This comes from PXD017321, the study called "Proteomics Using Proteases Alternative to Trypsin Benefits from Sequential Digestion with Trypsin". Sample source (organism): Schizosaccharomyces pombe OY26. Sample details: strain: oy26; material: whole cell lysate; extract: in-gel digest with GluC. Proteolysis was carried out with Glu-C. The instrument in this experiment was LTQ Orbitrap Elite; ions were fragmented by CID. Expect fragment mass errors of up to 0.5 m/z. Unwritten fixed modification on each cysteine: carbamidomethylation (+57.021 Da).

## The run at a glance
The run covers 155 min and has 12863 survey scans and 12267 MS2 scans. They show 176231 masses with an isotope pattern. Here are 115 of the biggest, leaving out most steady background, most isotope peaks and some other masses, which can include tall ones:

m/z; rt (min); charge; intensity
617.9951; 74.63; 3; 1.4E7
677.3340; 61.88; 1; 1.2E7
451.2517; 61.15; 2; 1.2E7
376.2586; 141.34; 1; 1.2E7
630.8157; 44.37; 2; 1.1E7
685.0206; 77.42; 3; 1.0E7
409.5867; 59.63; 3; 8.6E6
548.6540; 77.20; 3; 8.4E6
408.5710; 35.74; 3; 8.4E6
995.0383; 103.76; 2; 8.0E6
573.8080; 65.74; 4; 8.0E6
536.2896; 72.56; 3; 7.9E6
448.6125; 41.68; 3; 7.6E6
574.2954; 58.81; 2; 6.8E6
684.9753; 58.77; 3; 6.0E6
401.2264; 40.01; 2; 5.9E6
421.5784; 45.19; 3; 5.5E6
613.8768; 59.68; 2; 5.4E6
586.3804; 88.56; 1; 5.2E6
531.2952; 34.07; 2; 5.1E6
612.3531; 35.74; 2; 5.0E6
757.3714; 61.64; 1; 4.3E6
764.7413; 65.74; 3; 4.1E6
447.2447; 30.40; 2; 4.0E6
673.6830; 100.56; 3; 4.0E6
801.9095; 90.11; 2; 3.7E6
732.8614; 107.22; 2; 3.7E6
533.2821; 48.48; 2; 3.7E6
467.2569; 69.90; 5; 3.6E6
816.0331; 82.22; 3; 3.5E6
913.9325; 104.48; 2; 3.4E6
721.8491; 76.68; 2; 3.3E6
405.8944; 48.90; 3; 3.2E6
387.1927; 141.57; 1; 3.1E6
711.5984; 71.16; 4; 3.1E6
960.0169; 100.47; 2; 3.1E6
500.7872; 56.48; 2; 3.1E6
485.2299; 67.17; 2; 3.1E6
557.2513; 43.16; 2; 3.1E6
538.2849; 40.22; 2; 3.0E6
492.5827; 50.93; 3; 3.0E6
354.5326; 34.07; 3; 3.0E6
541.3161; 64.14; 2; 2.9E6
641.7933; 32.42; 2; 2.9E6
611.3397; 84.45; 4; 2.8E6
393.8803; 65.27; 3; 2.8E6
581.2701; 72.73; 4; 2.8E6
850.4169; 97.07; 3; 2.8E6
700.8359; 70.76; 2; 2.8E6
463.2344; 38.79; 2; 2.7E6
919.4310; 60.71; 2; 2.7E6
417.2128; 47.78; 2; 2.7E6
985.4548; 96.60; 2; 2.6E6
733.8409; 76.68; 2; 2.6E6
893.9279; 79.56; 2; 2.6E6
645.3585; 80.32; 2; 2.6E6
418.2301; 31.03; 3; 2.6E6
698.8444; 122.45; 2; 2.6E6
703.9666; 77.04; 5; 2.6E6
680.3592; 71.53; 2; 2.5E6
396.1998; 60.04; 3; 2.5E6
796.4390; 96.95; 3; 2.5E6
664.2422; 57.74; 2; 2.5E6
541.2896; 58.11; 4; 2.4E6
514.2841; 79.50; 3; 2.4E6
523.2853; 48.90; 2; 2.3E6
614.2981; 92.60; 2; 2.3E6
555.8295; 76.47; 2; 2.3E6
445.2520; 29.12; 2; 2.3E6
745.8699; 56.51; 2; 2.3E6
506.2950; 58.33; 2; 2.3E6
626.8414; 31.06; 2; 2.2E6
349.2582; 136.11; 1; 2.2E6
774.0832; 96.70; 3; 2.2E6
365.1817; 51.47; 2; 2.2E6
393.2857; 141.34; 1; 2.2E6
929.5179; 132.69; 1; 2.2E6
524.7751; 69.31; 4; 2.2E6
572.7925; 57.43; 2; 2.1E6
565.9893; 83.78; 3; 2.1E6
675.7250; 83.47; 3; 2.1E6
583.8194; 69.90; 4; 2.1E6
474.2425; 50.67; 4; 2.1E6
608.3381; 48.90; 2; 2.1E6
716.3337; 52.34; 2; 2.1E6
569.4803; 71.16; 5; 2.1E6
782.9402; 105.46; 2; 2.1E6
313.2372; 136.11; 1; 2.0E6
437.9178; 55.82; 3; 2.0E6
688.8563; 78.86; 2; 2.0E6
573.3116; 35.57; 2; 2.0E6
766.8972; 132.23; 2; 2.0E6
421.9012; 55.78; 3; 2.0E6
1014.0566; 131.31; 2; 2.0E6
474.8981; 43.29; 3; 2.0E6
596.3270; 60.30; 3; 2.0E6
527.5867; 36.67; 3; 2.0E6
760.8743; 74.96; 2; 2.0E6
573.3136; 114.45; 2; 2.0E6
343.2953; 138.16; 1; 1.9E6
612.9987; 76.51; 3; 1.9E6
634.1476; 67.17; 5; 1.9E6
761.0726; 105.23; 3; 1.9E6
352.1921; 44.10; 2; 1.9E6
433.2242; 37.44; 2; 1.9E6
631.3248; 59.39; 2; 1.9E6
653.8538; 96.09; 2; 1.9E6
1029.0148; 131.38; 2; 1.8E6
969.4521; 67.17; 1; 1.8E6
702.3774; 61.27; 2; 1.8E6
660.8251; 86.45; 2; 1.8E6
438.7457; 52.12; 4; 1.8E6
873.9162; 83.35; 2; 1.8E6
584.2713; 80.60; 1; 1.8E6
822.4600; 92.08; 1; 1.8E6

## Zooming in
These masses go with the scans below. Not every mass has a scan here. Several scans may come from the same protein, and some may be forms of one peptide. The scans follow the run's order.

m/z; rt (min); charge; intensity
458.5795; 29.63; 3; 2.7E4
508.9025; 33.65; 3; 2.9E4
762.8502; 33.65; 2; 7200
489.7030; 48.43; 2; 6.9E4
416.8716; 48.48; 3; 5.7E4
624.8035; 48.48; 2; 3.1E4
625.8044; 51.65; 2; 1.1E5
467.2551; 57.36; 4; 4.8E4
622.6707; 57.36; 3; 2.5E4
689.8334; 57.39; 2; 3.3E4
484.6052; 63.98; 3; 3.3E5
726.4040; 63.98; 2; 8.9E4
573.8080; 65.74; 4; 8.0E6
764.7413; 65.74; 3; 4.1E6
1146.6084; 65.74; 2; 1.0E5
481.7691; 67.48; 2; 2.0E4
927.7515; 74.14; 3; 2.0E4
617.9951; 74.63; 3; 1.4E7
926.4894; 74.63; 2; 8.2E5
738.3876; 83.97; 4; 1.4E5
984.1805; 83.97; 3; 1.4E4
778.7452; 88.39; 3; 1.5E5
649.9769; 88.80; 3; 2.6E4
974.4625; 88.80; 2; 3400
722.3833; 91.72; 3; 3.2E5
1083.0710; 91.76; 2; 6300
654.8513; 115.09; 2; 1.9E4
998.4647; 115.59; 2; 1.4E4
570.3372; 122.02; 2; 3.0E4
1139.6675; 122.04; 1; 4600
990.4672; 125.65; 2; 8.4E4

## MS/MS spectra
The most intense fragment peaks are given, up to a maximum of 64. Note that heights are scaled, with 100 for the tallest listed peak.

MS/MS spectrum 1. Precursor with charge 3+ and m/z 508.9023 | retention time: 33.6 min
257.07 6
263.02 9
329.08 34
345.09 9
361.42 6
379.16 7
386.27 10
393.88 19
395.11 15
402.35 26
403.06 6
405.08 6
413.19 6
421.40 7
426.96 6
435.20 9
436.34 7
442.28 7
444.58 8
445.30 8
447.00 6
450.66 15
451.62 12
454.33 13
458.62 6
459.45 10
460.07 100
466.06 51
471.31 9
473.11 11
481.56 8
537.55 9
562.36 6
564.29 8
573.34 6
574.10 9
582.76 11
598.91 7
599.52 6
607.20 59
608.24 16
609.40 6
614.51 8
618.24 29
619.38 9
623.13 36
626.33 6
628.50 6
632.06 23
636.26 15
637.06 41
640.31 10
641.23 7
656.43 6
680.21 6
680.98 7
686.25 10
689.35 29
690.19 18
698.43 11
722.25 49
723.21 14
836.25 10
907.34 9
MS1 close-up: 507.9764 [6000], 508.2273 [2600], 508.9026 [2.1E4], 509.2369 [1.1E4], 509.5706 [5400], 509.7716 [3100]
Match: RGDYDDNAKKVDE (confidence 99%)
Source protein: Nucleoporin nup189 (nup189, Q9UTK4)
Annotation:
y2	263.02
b3	329.08
y7++	402.35
b8++	454.33
y8++ or b12+++	460.07
b10++	582.76
y10++	598.91
b5	607.20
b5 iso1	608.24
y5	618.24
y5 iso1	619.38
b11++	632.06
y11++	656.43
y6	689.35
b6	722.25
b6 iso1	723.21
b7	836.25
b8	907.34

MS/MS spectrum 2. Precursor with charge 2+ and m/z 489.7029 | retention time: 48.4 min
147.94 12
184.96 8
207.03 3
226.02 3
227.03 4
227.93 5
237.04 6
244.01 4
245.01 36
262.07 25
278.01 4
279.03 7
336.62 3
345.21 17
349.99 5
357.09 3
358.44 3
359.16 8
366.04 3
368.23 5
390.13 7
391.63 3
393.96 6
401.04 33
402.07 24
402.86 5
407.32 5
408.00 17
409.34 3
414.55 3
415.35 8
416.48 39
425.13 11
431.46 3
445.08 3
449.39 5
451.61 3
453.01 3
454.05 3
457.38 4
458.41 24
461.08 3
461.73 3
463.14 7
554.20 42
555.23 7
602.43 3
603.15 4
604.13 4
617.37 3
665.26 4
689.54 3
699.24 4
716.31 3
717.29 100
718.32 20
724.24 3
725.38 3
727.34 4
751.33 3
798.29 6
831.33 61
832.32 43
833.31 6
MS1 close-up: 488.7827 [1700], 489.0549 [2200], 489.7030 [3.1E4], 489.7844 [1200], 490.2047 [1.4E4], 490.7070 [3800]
Match: VHMDAYNE (confidence 98%)
Source protein: Sterol-4-alpha-carboxylate 3-dehydrogenase erg26, decarboxylating (erg26, O43050)
Annotation:
y1	147.94
b2	237.04
y2-NH3	245.01
y2	262.07
b6++	359.16
b3	368.23
b7++	416.48
y3	425.13
b5	554.20
b5 iso1	555.23
b6-H2O	699.24
b6	717.29
b6 iso1	718.32
y6-H2O	724.24
b7	831.33

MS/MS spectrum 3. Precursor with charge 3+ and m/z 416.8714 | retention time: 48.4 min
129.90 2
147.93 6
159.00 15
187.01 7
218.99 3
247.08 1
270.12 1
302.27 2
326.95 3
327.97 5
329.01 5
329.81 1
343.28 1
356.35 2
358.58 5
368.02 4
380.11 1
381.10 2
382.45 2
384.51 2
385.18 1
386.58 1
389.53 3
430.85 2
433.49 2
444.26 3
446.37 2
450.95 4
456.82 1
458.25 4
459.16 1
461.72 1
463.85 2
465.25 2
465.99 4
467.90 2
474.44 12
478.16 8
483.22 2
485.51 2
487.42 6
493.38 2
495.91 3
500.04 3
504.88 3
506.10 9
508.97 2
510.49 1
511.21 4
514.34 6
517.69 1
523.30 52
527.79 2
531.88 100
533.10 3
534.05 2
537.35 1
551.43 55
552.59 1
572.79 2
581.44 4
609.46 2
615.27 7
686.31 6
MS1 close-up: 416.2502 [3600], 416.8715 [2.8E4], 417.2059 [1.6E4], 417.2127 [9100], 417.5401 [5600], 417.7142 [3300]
Match: SVDMRRDIQE (confidence 95%)
Source protein: ATP-dependent RNA helicase uap56 (uap56, O13792)
Annotation:
y1	147.93
a2	159.00
b2	187.01
b3	302.27
b7++	430.85
y7++	474.44
b8-H2O++	478.16
y8++	531.88
b9++	551.43
y9++	581.44

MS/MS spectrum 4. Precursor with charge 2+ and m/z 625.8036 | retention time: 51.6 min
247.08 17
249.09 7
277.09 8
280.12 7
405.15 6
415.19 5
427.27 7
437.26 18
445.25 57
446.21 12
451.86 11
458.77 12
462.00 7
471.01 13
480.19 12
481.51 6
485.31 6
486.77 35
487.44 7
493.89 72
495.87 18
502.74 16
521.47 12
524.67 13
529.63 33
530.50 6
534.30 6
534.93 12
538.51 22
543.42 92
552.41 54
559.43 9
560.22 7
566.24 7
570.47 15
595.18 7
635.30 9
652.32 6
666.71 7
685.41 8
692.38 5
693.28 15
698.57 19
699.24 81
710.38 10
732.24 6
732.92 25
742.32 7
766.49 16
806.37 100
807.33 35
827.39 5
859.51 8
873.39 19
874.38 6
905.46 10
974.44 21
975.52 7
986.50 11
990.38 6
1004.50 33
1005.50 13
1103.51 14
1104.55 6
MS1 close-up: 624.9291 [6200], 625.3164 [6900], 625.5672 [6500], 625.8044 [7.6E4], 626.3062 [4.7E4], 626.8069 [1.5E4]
Match: IYDSRGNPTVE (confidence 99%)
Source protein: Enolase 1-1 (eno101, P40370) (or a close relative)
Annotation:
y2	247.08
a2	249.09
b2	277.09
y4-H2O	427.27
y4	445.25
y4 iso1	446.21
b9++	502.74
b10++	552.41
b5	635.30
b6	692.38
b7	806.37
b7 iso1	807.33
y8	859.51
y9	974.44
y9 iso1	975.52
b9-H2O	986.50
b9	1004.50
b9 iso1	1005.50
b10	1103.51
b10 iso1	1104.55

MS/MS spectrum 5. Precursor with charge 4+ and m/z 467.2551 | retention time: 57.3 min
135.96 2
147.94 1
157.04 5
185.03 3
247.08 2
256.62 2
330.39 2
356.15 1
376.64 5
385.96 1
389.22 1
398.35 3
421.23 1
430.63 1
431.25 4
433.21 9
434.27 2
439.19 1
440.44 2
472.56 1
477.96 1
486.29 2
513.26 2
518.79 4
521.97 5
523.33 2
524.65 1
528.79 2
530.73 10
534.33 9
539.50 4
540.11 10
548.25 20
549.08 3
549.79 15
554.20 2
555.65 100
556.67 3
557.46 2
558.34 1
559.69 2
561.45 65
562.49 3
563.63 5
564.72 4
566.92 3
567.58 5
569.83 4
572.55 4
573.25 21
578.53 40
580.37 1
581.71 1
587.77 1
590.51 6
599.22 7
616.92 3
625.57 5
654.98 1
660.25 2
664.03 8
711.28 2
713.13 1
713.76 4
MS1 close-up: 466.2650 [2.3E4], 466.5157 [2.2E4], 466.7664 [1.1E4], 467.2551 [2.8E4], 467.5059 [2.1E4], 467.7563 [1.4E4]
Match: AIQKVFARQIYDSRGN (confidence 99%)
Source protein: Enolase 1-1 (eno101, P40370)
Annotation:
imm. Y	135.96
b2	185.03
y4	433.21
y4 iso1	434.27
b9++	521.97
b5	540.11
y5	548.25
y5 iso1	549.08
y14+++	561.45
b10++	578.53
y10++	590.51
y11++	664.03
y6	711.28

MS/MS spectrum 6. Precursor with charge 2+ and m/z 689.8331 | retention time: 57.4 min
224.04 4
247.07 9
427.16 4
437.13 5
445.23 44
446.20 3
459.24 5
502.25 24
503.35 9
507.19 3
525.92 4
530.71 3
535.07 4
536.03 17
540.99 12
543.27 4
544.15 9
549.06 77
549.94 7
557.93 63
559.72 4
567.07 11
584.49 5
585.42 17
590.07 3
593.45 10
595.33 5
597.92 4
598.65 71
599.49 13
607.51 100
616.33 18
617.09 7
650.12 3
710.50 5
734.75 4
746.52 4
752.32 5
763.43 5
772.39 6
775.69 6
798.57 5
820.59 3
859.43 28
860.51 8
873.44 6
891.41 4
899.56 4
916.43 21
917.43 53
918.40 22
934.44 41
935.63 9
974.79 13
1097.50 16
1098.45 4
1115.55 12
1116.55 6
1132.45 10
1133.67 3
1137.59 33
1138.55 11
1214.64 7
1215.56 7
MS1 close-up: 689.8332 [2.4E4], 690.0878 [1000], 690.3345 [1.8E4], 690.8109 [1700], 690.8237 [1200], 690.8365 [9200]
Compared with scan 4, this peptide measures about 128.06 Da heavier. Shared peaks include that scan's y2, y4 and y8. Moved by the same mass, divided by the ion's charge: that scan's b5 to 763.43 (b6 here), b7 to 934.44 (b8 here), b9 to 1132.45 (b10 here), b9++ to 567.07 (b10++ here).
Match: QIYDSRGNPTVE (confidence 99%)
Source protein: Enolase 1-1 (eno101, P40370)
Annotation:
y2	247.07
y4-H2O	427.16
y4	445.23
y4 iso1	446.20
b4-H2O	502.25
b4-H2O iso1	503.35
b10-H2O++	557.93
b10++	567.07
b11-H2O++ or b5	607.51
y6	616.33
b6	763.43
y7	772.39
y8	859.43
y8 iso1	860.51
b8-H2O	916.43
b8-NH3	917.43
b8-NH3 iso1	918.40
b8	934.44
b8 iso1	935.63
b10-NH3	1115.55
b10-NH3 iso1	1116.55
b10	1132.45
y10	1137.59
y10 iso1	1138.55
b11-NH3	1214.64
b11-NH3 iso1	1215.56

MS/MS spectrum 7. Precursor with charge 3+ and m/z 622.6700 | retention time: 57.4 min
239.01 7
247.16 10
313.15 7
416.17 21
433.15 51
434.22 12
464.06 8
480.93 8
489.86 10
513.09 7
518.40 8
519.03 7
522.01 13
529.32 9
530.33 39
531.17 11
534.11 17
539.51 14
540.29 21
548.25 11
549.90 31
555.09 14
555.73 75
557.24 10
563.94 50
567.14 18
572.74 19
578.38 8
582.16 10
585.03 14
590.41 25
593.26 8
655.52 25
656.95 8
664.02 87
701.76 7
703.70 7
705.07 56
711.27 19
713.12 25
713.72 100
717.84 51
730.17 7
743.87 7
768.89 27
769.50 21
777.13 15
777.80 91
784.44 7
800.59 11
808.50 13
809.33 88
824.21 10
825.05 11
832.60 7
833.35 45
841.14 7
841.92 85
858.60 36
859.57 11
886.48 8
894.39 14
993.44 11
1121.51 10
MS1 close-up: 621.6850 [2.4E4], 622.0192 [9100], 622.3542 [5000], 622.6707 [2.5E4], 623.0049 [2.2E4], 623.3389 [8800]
The same neutral mass as scan 5, at another charge and at about the same time. Shared peaks include scan 5's b5, b9++, b10++, y4, y5, y6, y10++ and y11++.
Match: AIQKVFARQIYDSRGN (confidence 99%)
Source protein: Enolase 1-1 (eno101, P40370)
Annotation:
b3	313.15
y4-NH3	416.17
y4	433.15
y4 iso1	434.22
b9++	522.01
b5	540.29
y5	548.25
y9++	555.09
b10++	578.38
y10++	590.41
y11++	664.02
y6	711.27
y12++	713.72
b12++	717.84
y13++	777.80
y7	824.21
y14-H2O++	832.60
y14++	841.92
b15-H2O++	858.60

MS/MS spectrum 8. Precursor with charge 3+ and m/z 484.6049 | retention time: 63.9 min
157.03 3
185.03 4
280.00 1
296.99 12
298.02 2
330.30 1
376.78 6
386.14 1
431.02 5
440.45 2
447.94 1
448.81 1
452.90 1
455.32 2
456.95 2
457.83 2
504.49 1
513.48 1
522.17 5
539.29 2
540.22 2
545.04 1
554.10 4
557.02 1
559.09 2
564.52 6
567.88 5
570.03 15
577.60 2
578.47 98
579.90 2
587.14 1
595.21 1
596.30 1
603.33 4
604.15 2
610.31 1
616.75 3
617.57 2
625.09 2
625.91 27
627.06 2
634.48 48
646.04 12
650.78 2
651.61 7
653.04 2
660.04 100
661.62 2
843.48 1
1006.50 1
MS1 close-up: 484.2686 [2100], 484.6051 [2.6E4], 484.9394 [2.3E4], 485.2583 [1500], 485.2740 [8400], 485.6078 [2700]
Against scan 7, this peptide measures about 414.20 Da lighter. The peaks in common include that scan's b10++. Shifted by that mass, divided by the ion's charge: scan 7's y6 to 296.99 (y2 here), y14++ to 634.48 (y10++ here).
Match: AIQKVFARQIYD (confidence 99%)
Source protein: Enolase 1-1 (eno101, P40370)
Annotation:
b2	185.03
y2	296.99
b11+++	440.45
b10++	578.47
y10++	634.48
b11-H2O++	650.78
b11++	660.04

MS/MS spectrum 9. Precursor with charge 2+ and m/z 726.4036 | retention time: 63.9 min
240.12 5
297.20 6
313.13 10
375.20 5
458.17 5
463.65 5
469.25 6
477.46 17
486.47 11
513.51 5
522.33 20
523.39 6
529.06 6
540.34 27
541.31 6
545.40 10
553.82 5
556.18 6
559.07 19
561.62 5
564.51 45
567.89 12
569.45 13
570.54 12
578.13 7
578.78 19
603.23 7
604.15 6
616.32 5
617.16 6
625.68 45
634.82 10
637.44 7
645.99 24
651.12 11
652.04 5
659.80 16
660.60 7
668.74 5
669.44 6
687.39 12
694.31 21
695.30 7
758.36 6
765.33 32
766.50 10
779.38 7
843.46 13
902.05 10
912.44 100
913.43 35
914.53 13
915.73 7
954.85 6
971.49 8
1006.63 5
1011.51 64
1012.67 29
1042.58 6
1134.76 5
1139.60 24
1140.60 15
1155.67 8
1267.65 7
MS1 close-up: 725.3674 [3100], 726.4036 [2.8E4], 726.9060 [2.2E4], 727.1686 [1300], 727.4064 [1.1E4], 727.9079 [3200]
Relative to scan 7, the neutral mass is about 414.20 Da lighter. The peaks in common include that scan's b3 and b5. Shifted by that mass, divided by the ion's charge: scan 7's y6 to 297.20 (y2 here), y14++ to 634.82 (y10++ here).
Match: AIQKVFARQIYD (confidence 99%)
Source protein: Enolase 1-1 (eno101, P40370)
Annotation:
y2	297.20
b3	313.13
b5-H2O	522.33
b5	540.34
b5 iso1	541.31
y10++	634.82
b6-H2O	669.44
b6	687.39
y5	694.31
y5 iso1	695.30
b7	758.36
y6	765.33
y6 iso1	766.50
y7	912.44
y7 iso1	913.43
y8	1011.51
y8 iso1	1012.67
b9	1042.58
y9	1139.60
y9 iso1	1140.60
b10	1155.67
y10	1267.65

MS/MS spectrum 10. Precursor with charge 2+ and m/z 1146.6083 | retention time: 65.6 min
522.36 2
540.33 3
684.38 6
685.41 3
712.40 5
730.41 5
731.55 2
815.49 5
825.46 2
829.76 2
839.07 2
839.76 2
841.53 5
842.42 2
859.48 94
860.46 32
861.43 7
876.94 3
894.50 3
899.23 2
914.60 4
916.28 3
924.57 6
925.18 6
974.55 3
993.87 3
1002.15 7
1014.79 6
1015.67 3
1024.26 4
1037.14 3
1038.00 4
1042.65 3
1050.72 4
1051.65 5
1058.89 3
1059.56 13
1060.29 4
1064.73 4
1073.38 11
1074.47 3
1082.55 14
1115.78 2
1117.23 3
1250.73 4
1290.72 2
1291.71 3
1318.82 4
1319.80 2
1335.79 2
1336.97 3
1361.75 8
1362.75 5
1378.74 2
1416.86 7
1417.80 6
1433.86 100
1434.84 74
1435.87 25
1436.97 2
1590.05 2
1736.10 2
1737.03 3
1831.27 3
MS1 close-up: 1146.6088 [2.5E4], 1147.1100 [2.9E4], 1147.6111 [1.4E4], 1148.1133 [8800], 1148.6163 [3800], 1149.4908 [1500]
Compared with scan 5, this peptide measures about 426.21 Da heavier. The peaks in common include that scan's b5. Shifted by that mass, divided by the ion's charge: scan 5's y4 to 859.48 (y8 here), y5 to 974.55 (y9 here), y11++ to 876.94 (y15++ here).
Match: AIQKVFARQIYDSRGNPTVE (confidence 90%)
Source protein: Enolase 1-1 (eno101, P40370)
Annotation:
b5-H2O	522.36
b5	540.33
a7	730.41
y8-H2O	841.53
y8	859.48
y8 iso1	860.46
y15++	876.94
b8	914.60
y9	974.55
b9	1042.65
b19++	1073.38
y11	1250.73
b11	1318.82
b11 iso1	1319.80
y12-NH3	1361.75
y12-NH3 iso1	1362.75
y12	1378.74
b12-NH3	1416.86
b12-NH3 iso1	1417.80
b12	1433.86
b12 iso1	1434.84

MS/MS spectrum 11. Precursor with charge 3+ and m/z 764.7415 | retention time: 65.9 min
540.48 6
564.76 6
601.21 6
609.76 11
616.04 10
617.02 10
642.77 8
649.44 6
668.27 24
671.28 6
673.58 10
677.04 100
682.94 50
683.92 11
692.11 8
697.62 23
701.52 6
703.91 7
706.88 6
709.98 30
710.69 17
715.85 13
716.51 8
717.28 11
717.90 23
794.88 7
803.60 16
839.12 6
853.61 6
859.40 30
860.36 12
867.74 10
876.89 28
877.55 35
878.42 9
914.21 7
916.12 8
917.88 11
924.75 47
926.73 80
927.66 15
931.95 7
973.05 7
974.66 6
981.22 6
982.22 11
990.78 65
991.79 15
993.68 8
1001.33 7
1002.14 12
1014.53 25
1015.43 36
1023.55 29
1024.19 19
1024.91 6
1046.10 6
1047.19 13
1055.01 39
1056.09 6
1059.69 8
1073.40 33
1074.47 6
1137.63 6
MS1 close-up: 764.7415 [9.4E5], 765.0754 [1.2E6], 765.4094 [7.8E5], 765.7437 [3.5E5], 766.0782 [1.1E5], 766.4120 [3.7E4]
The same neutral mass as scan 10, at another charge and at about the same time. Shared peaks include that scan's b5, b19++, y8 and y15++.
Match: AIQKVFARQIYDSRGNPTVE (confidence 99%)
Source protein: Enolase 1-1 (eno101, P40370)
Annotation:
b5	540.48
b18+++	682.94
b12++	717.28
y14++	803.60
b14++	839.12
y8	859.40
y8 iso1	860.36
b15++	867.74
y15++	876.89
b16++	924.75
y16++	926.73
b17++	973.05
y17++	990.78
b18-H2O++ or a9	1014.53
b18++	1023.55
y18++	1055.01
b19++	1073.40

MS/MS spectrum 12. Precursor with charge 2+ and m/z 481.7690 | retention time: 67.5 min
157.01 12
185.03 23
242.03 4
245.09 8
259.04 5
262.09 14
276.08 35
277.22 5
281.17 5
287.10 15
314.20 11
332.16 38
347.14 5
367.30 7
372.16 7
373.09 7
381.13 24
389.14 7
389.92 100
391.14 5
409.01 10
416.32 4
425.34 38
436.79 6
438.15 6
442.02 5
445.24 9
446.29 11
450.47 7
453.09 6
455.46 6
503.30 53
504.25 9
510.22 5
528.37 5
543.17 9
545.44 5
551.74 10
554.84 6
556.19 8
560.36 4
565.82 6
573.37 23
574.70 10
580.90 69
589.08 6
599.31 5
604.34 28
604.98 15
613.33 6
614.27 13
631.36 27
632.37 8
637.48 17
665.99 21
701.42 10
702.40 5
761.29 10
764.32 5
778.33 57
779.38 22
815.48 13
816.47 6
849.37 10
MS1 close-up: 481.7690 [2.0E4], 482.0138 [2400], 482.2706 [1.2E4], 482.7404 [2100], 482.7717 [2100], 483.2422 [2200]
Match: LAFQIKNE (confidence 99%)
Source protein: ATP-dependent RNA helicase uap56 (uap56, O13792)
Annotation:
a2	157.01
b2	185.03
y2-NH3	245.09
y2	262.09
b3-H2O	314.20
b3	332.16
y3-H2O	372.16
y3-NH3	373.09
y6++	389.92
y7++	425.34
y4	503.30
y4 iso1	504.25
b5	573.37
y5-H2O	613.33
y5-NH3	614.27
y5	631.36
y5 iso1	632.37
b6	701.42
b6 iso1	702.40
y6	778.33
y6 iso1	779.38
b7	815.48
b7 iso1	816.47
y7	849.37

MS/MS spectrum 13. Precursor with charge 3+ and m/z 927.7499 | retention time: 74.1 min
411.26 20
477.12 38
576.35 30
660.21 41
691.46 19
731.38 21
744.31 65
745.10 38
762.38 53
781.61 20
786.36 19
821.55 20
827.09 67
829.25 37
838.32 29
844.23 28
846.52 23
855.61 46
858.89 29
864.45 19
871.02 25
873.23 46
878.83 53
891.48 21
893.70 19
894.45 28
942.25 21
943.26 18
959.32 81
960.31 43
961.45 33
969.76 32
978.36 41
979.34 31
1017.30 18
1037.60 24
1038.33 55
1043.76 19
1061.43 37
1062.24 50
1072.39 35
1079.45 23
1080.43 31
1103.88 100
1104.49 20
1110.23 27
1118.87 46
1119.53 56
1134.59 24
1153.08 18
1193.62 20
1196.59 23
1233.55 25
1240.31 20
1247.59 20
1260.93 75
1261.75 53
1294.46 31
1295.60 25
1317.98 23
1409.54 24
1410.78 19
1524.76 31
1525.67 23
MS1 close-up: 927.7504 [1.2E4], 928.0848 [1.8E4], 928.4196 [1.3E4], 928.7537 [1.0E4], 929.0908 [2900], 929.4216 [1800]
Match: [+42.0106]-MENKDALDIGKDDTNTSEADVSKNE (confidence 99%)
Source protein: tRNA (guanine(9)-N1)-methyltransferase (trm10, O14214)
Annotation:
y4	477.12
y5	576.35
b5	660.21
b13++	744.31
y7	762.38
y15++ or y23+++	827.09
b7	844.23
y16-H2O++	846.52
y16++	855.61
b24+++	878.83
b8-NH3	942.25
b8	959.32
b8 iso1	960.31
y18++	969.76
y9	978.36
y9 iso1	979.34
y20++	1061.43
b9	1072.39
y10	1079.45
b20++	1103.88
y21++	1118.87
b21++	1153.08
b22++	1196.59
y23++	1240.31
b23++	1260.93
y12	1294.46
y12 iso1	1295.60
b24++	1317.98
y13	1409.54

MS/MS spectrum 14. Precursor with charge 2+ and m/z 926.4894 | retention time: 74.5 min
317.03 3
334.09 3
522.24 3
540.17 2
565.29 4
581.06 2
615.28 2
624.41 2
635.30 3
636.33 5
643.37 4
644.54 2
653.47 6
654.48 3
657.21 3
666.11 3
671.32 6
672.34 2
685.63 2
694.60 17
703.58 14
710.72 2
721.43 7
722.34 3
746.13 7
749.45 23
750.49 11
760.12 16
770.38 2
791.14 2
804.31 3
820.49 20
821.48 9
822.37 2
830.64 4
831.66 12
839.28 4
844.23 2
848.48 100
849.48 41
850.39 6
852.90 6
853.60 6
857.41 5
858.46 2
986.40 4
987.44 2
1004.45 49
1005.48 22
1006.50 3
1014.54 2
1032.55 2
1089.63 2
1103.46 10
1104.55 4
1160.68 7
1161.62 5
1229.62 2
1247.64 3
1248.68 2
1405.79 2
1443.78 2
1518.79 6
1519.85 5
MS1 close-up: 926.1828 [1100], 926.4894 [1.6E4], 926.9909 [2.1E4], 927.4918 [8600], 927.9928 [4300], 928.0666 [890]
Match: TGIHRAIVPSGASTGIWE (confidence 99%)
Source protein: Enolase 1-1 (eno101, P40370)
Annotation:
y2	334.09
b5	565.29
b6	636.33
b15-H2O++	694.60
b15++	703.58
a7	721.43
b7	749.45
b7 iso1	750.49
b16++	760.12
a8 or y8	820.49
b8-NH3	831.66
b8	848.48
b8 iso1	849.48
y10-H2O	986.40
y10-H2O iso1	987.44
y10	1004.45
y10 iso1	1005.48
b10-H2O	1014.54
b10	1032.55
b11	1089.63
y11	1103.46
y11 iso1	1104.55
b12	1160.68
b12 iso1	1161.62
b13-H2O	1229.62
b13	1247.64
b13 iso1	1248.68
b15	1405.79
y14	1443.78
b16	1518.79
b16 iso1	1519.85

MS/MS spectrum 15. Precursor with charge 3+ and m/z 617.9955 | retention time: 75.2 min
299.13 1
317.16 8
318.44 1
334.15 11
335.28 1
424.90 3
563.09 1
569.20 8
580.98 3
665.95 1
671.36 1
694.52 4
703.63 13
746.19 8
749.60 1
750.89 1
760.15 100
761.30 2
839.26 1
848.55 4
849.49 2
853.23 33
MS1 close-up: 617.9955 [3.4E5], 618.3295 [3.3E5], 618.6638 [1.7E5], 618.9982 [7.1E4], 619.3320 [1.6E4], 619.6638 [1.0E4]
Same neutral mass as scan 14, in a different charge state. Recurring here: scan 14's b8, b15++, b16++ and y2.
Match: TGIHRAIVPSGASTGIWE (confidence 90%)
Source protein: Enolase 1-1 (eno101, P40370)
Annotation:
y2	334.15
b8++	424.90
b17+++	569.20
b12++	580.98
b15-H2O++	694.52
b15++	703.63
b16++	760.15
b8	848.55
b8 iso1	849.49
b17++	853.23

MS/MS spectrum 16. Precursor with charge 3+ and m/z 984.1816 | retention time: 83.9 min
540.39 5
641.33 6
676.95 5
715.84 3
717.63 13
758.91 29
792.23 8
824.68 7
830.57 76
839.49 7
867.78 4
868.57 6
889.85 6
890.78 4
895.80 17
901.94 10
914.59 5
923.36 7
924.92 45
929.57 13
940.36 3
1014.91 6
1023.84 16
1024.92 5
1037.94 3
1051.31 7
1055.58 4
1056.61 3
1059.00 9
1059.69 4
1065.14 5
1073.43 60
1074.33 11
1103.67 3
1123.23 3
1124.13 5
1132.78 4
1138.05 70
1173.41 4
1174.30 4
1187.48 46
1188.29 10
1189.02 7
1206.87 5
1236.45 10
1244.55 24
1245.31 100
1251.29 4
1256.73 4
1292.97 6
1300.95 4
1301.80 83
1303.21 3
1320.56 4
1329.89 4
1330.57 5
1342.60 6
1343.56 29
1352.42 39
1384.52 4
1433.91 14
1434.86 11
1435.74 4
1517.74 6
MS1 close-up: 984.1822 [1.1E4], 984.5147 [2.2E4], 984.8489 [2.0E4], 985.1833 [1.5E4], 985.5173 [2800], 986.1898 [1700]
Against scan 11, this peptide measures about 658.32 Da heavier. Recurring here: that scan's b5, b12++, b16++, b18++ and b19++. Shifted by that mass, divided by the ion's charge: scan 11's y8 to 1517.74 (y14 here), y14++ to 1132.78 (y20++ here).
Match: AIQKVFARQIYDSRGNPTVEVDLTTE (confidence 99%)
Source protein: Enolase 1-1 (eno101, P40370)
Annotation:
b5	540.39
b12++	717.63
b20+++	758.91
b8	914.59
b16++	924.92
b18++	1023.84
b19++	1073.43
y10	1103.67
y20++	1132.78
b20++	1138.05
b21++	1187.48
b22-NH3++	1236.45
b22++	1244.55
b12	1433.91
b12 iso1	1434.86
y14	1517.74

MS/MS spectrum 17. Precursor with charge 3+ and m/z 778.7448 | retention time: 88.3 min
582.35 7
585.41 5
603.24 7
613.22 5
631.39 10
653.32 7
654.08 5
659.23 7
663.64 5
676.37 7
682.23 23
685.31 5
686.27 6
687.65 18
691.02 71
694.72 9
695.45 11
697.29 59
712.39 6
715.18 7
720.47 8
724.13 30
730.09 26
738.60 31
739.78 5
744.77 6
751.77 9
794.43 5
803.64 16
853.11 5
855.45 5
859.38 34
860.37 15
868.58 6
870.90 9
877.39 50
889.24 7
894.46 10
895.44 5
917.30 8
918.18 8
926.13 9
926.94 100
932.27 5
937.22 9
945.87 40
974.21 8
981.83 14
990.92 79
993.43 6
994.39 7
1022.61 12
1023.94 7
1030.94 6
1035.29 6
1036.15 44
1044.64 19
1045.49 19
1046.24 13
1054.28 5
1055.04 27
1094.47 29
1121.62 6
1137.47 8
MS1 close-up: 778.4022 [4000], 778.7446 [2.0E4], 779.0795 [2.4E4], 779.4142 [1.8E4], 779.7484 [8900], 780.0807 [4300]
Compared with scan 11, this peptide measures about 42.01 Da heavier. The peaks in common include that scan's y8, y14++, y16++, y17++ and y18++. Moved by the same mass, divided by the ion's charge: that scan's b5 to 582.35, b12++ to 738.60, b16++ to 945.87, b18++ to 1044.64, b19++ to 1094.47.
Match: [+42.0106]-AIQKVFARQIYDSRGNPTVE (confidence 99%)
Source protein: Enolase 1-1 (eno101, P40370)
Annotation:
b5	582.35
b6-NH3	712.39
b12++	738.60
y14++	803.64
y8	859.38
y8 iso1	860.37
y15++	877.39
y16++	926.94
b16++	945.87
y17++	990.92
b18++	1044.64
y18++	1055.04
b19++	1094.47
y10	1137.47

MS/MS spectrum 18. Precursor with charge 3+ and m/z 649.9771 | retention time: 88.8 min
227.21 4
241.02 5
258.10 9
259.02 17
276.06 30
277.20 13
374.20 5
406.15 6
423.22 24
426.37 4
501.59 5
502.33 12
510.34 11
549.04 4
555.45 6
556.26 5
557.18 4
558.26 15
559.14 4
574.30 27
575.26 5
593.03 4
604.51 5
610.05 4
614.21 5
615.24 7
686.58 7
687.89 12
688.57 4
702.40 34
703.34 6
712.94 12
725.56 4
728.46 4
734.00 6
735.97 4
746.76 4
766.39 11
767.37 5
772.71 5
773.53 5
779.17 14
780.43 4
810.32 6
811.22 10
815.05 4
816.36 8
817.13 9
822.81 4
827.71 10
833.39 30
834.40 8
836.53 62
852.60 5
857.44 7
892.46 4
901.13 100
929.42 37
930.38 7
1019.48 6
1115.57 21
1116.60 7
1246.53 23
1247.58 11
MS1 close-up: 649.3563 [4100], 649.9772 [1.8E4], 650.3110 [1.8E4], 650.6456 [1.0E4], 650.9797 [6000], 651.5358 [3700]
Match: HVVLSDDYWMKPSIEE (confidence 99%)
Source protein: Nucleoporin nup189 (nup189, Q9UTK4)
Annotation:
y2-H2O	259.02
y8++	510.34
b9++ or b14+++	558.26
y5	574.30
y5 iso1	575.26
b11++	687.89
y6	702.40
y6 iso1	703.34
b7	766.39
b7 iso1	767.37
y7-NH3	816.36
b14-H2O++	827.71
y7	833.39
y7 iso1	834.40
b14++	836.53
b15++	901.13
b8	929.42
b8 iso1	930.38
y8	1019.48
b9	1115.57
b9 iso1	1116.60
b10	1246.53
b10 iso1	1247.58

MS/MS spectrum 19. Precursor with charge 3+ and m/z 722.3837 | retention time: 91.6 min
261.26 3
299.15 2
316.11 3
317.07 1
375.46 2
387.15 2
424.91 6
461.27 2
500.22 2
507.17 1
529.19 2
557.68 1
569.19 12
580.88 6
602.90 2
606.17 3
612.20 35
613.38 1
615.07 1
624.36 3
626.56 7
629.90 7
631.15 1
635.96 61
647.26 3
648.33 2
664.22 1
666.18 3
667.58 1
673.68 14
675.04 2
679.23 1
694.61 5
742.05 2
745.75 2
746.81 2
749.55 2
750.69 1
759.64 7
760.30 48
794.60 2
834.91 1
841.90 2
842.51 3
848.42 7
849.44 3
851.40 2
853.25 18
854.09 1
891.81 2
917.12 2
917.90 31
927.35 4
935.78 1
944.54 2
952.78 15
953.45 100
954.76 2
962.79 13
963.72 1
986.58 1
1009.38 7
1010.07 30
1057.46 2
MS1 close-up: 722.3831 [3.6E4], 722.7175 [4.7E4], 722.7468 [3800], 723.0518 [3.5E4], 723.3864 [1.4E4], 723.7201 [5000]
Compared with scan 15, the neutral mass is about 313.16 Da heavier. The peaks in common include scan 15's b8, b8++, b12++, b17++ and b17+++. Shifted by that mass: that scan's y2 to 647.26 (y5 here).
Match: TGIHRAIVPSGASTGIWEALE (confidence 99%)
Source protein: Enolase 1-1 (eno101, P40370)
Annotation:
y2	261.26
b8++	424.91
b17+++	569.19
b12++	580.88
b18+++	612.20
b13++	624.36
b19+++	635.96
y5	647.26
y5 iso1	648.33
b20+++	673.68
b14++	675.04
b7	749.55
y6	760.30
b8	848.42
b8 iso1	849.44
b17++	853.25
b18++	917.90
b19++	953.45
b20++	1009.38

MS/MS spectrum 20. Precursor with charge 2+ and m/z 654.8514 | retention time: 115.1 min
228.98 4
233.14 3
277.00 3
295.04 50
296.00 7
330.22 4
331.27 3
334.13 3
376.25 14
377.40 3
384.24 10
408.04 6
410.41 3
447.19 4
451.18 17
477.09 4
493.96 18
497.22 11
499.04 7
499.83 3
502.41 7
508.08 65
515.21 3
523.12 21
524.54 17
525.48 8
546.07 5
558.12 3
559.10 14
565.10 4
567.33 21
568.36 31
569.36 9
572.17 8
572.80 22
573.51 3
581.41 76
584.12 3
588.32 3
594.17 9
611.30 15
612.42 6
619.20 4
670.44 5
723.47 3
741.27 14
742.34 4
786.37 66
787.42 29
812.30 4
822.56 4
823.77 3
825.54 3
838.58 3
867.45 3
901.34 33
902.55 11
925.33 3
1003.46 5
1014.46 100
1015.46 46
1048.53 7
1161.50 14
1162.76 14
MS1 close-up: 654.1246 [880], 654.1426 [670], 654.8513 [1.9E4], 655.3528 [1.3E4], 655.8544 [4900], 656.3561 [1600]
Match: NLRIAAFDLFE (confidence 99%)
Source protein: Sterol-4-alpha-carboxylate 3-dehydrogenase erg26, decarboxylating (erg26, O43050)
Annotation:
y2-H2O	277.00
y2	295.04
b3	384.24
y3	408.04
b8++	451.18
b4	497.22
y4	523.12
b5	568.36
b5 iso1	569.36
b10++	581.41
a6	611.30
y6	741.27
y6 iso1	742.34
b7	786.37
b7 iso1	787.42
y7	812.30
b8	901.34
y8	925.33
b9	1014.46
b9 iso1	1015.46
b10	1161.50

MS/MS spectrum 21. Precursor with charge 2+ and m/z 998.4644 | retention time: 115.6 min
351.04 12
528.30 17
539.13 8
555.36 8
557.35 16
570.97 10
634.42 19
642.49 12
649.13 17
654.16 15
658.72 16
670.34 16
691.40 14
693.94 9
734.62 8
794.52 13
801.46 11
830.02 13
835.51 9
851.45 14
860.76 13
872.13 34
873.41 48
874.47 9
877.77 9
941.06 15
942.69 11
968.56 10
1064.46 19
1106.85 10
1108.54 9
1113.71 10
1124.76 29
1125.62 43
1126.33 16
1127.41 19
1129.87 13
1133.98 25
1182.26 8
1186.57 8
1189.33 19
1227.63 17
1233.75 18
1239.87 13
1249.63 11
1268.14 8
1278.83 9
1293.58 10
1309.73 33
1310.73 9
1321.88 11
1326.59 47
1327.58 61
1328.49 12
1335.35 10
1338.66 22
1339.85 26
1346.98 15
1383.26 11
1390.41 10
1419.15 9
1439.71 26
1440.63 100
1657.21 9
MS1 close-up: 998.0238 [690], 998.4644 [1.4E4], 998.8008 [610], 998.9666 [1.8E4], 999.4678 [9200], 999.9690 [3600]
Match: VNITELPDEIDVGSYM[+15.9949]NA (confidence 90%)
Source protein: ATP-dependent RNA helicase uap56 (uap56, O13792)
Annotation:
y3	351.04
b5	557.35
a6	642.49
b6	670.34
y8	872.13
b10	1124.76
y12	1326.59
b12	1338.66
y13	1439.71

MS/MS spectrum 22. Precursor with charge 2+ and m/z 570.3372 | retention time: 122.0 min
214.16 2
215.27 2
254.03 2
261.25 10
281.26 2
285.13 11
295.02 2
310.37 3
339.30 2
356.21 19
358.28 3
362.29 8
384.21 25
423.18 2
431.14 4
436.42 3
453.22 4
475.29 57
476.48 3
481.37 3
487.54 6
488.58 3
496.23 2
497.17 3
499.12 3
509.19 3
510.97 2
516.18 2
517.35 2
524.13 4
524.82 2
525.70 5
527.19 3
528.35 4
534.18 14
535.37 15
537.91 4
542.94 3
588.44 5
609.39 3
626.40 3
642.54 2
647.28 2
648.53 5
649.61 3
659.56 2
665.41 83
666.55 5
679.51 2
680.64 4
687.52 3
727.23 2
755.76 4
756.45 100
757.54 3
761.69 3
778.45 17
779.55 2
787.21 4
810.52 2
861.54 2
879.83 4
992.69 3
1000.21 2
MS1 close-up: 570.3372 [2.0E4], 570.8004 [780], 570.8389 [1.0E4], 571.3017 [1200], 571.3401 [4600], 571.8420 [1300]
Match: GLNVPAIITLE (confidence 99%)
Source protein: Nucleoporin nup189 (nup189, Q9UTK4)
Annotation:
y2	261.25
b3	285.13
a4	356.21
y3	362.29
b4	384.21
y4	475.29
y4 iso1	476.48
b5	481.37
b6-H2O	534.18
b6-NH3	535.37
y5	588.44
b7	665.41
b7 iso1	666.55
y7	756.45
y7 iso1	757.54
b8	778.45
b8 iso1	779.55
b9-H2O	861.54
b10	992.69

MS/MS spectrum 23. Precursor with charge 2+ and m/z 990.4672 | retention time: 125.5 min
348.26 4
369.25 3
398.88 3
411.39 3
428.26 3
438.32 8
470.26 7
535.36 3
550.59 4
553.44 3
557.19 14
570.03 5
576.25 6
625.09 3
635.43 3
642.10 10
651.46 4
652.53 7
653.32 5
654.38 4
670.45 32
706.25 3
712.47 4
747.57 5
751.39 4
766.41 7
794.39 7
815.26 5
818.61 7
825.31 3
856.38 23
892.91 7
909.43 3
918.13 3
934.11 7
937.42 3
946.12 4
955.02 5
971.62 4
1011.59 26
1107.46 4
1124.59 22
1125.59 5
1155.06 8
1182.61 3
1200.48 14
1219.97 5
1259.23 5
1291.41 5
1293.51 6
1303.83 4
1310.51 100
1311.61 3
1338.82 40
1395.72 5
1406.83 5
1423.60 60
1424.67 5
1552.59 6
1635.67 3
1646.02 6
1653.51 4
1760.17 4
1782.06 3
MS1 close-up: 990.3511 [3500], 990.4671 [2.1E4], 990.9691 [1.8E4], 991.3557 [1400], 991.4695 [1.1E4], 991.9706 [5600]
Against scan 21, the neutral mass is about 15.99 Da lighter. Shared peaks include scan 21's b5, b6, b10 and b12. Moved by the same mass: that scan's y8 to 856.38, y12 to 1310.51, y13 to 1423.60.
Match: VNITELPDEIDVGSYMNA (confidence 99%)
Source protein: ATP-dependent RNA helicase uap56 (uap56, O13792)
Annotation:
b4-NH3	411.39
b4	428.26
b5	557.19
y6	642.10
b6-H2O	652.53
b6	670.45
y8	856.38
b9	1011.59
b10-NH3	1107.46
b10	1124.59
b10 iso1	1125.59
y12-NH3	1293.51
y12	1310.51
y12 iso1	1311.61
b12	1338.82
b13	1395.72
y13	1423.60
y13 iso1	1424.67
y14	1552.59
y15-H2O	1635.67

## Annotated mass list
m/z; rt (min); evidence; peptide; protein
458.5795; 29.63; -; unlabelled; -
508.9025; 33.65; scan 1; RGDYDDNAKKVDE; nup189
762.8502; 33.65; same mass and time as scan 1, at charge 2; RGDYDDNAKKVDE; nup189
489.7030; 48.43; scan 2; VHMDAYNE; erg26
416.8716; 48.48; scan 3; SVDMRRDIQE; uap56
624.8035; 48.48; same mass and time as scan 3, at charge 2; SVDMRRDIQE; uap56
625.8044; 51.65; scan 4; IYDSRGNPTVE; eno101 (or a close relative)
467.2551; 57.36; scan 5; AIQKVFARQIYDSRGN; eno101
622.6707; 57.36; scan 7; AIQKVFARQIYDSRGN; eno101
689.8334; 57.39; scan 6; QIYDSRGNPTVE; eno101
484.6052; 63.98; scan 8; AIQKVFARQIYD; eno101
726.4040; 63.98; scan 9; AIQKVFARQIYD; eno101
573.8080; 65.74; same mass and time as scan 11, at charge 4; AIQKVFARQIYDSRGNPTVE; eno101
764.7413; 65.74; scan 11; AIQKVFARQIYDSRGNPTVE; eno101
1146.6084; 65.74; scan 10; AIQKVFARQIYDSRGNPTVE; eno101
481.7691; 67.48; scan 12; LAFQIKNE; uap56
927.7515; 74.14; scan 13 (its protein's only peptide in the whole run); [+42.0106]-MENKDALDIGKDDTNTSEADVSKNE; trm10 (rests on one peptide)
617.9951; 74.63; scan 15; TGIHRAIVPSGASTGIWE; eno101
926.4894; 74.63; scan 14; TGIHRAIVPSGASTGIWE; eno101
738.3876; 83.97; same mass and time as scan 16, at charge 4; AIQKVFARQIYDSRGNPTVEVDLTTE; eno101
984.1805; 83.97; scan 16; AIQKVFARQIYDSRGNPTVEVDLTTE; eno101
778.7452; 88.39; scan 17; [+42.0106]-AIQKVFARQIYDSRGNPTVE; eno101
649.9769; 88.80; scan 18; HVVLSDDYWMKPSIEE; nup189
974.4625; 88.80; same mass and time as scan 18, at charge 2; HVVLSDDYWMKPSIEE; nup189
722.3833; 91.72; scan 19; TGIHRAIVPSGASTGIWEALE; eno101
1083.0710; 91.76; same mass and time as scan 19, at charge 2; TGIHRAIVPSGASTGIWEALE; eno101
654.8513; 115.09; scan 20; NLRIAAFDLFE; erg26
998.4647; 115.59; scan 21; VNITELPDEIDVGSYM[+15.9949]NA; uap56
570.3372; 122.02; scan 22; GLNVPAIITLE; nup189
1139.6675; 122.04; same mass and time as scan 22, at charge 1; GLNVPAIITLE; nup189
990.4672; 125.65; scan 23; VNITELPDEIDVGSYMNA; uap56

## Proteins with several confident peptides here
- Scans 1, 18 and 22: 3 peptides of Nucleoporin nup189 (nup189, Q9UTK4). These scans cover residues 818-833, 902-912 and 1058-1070 of its 1807 residues.
- Scans 2 and 20: 2 peptides of Sterol-4-alpha-carboxylate 3-dehydrogenase erg26, decarboxylating (erg26, O43050). These scans cover residues 27-37 and 139-146 of its 340 residues.
- Scans 3, 12, 21 and 23: 3 peptides of ATP-dependent RNA helicase uap56 (uap56, O13792). These scans cover residues 131-138, 212-221 and 417-434 of its 434 residues.
- Scans 4, 5, 6, 7, 8, 9, 10, 11, 14, 15, 16, 17 and 19: 8 peptides of Enolase 1-1 (eno101, P40370). These scans cover residues 2-48 of its 439 residues. 1 of the peptides could also come from a close relative.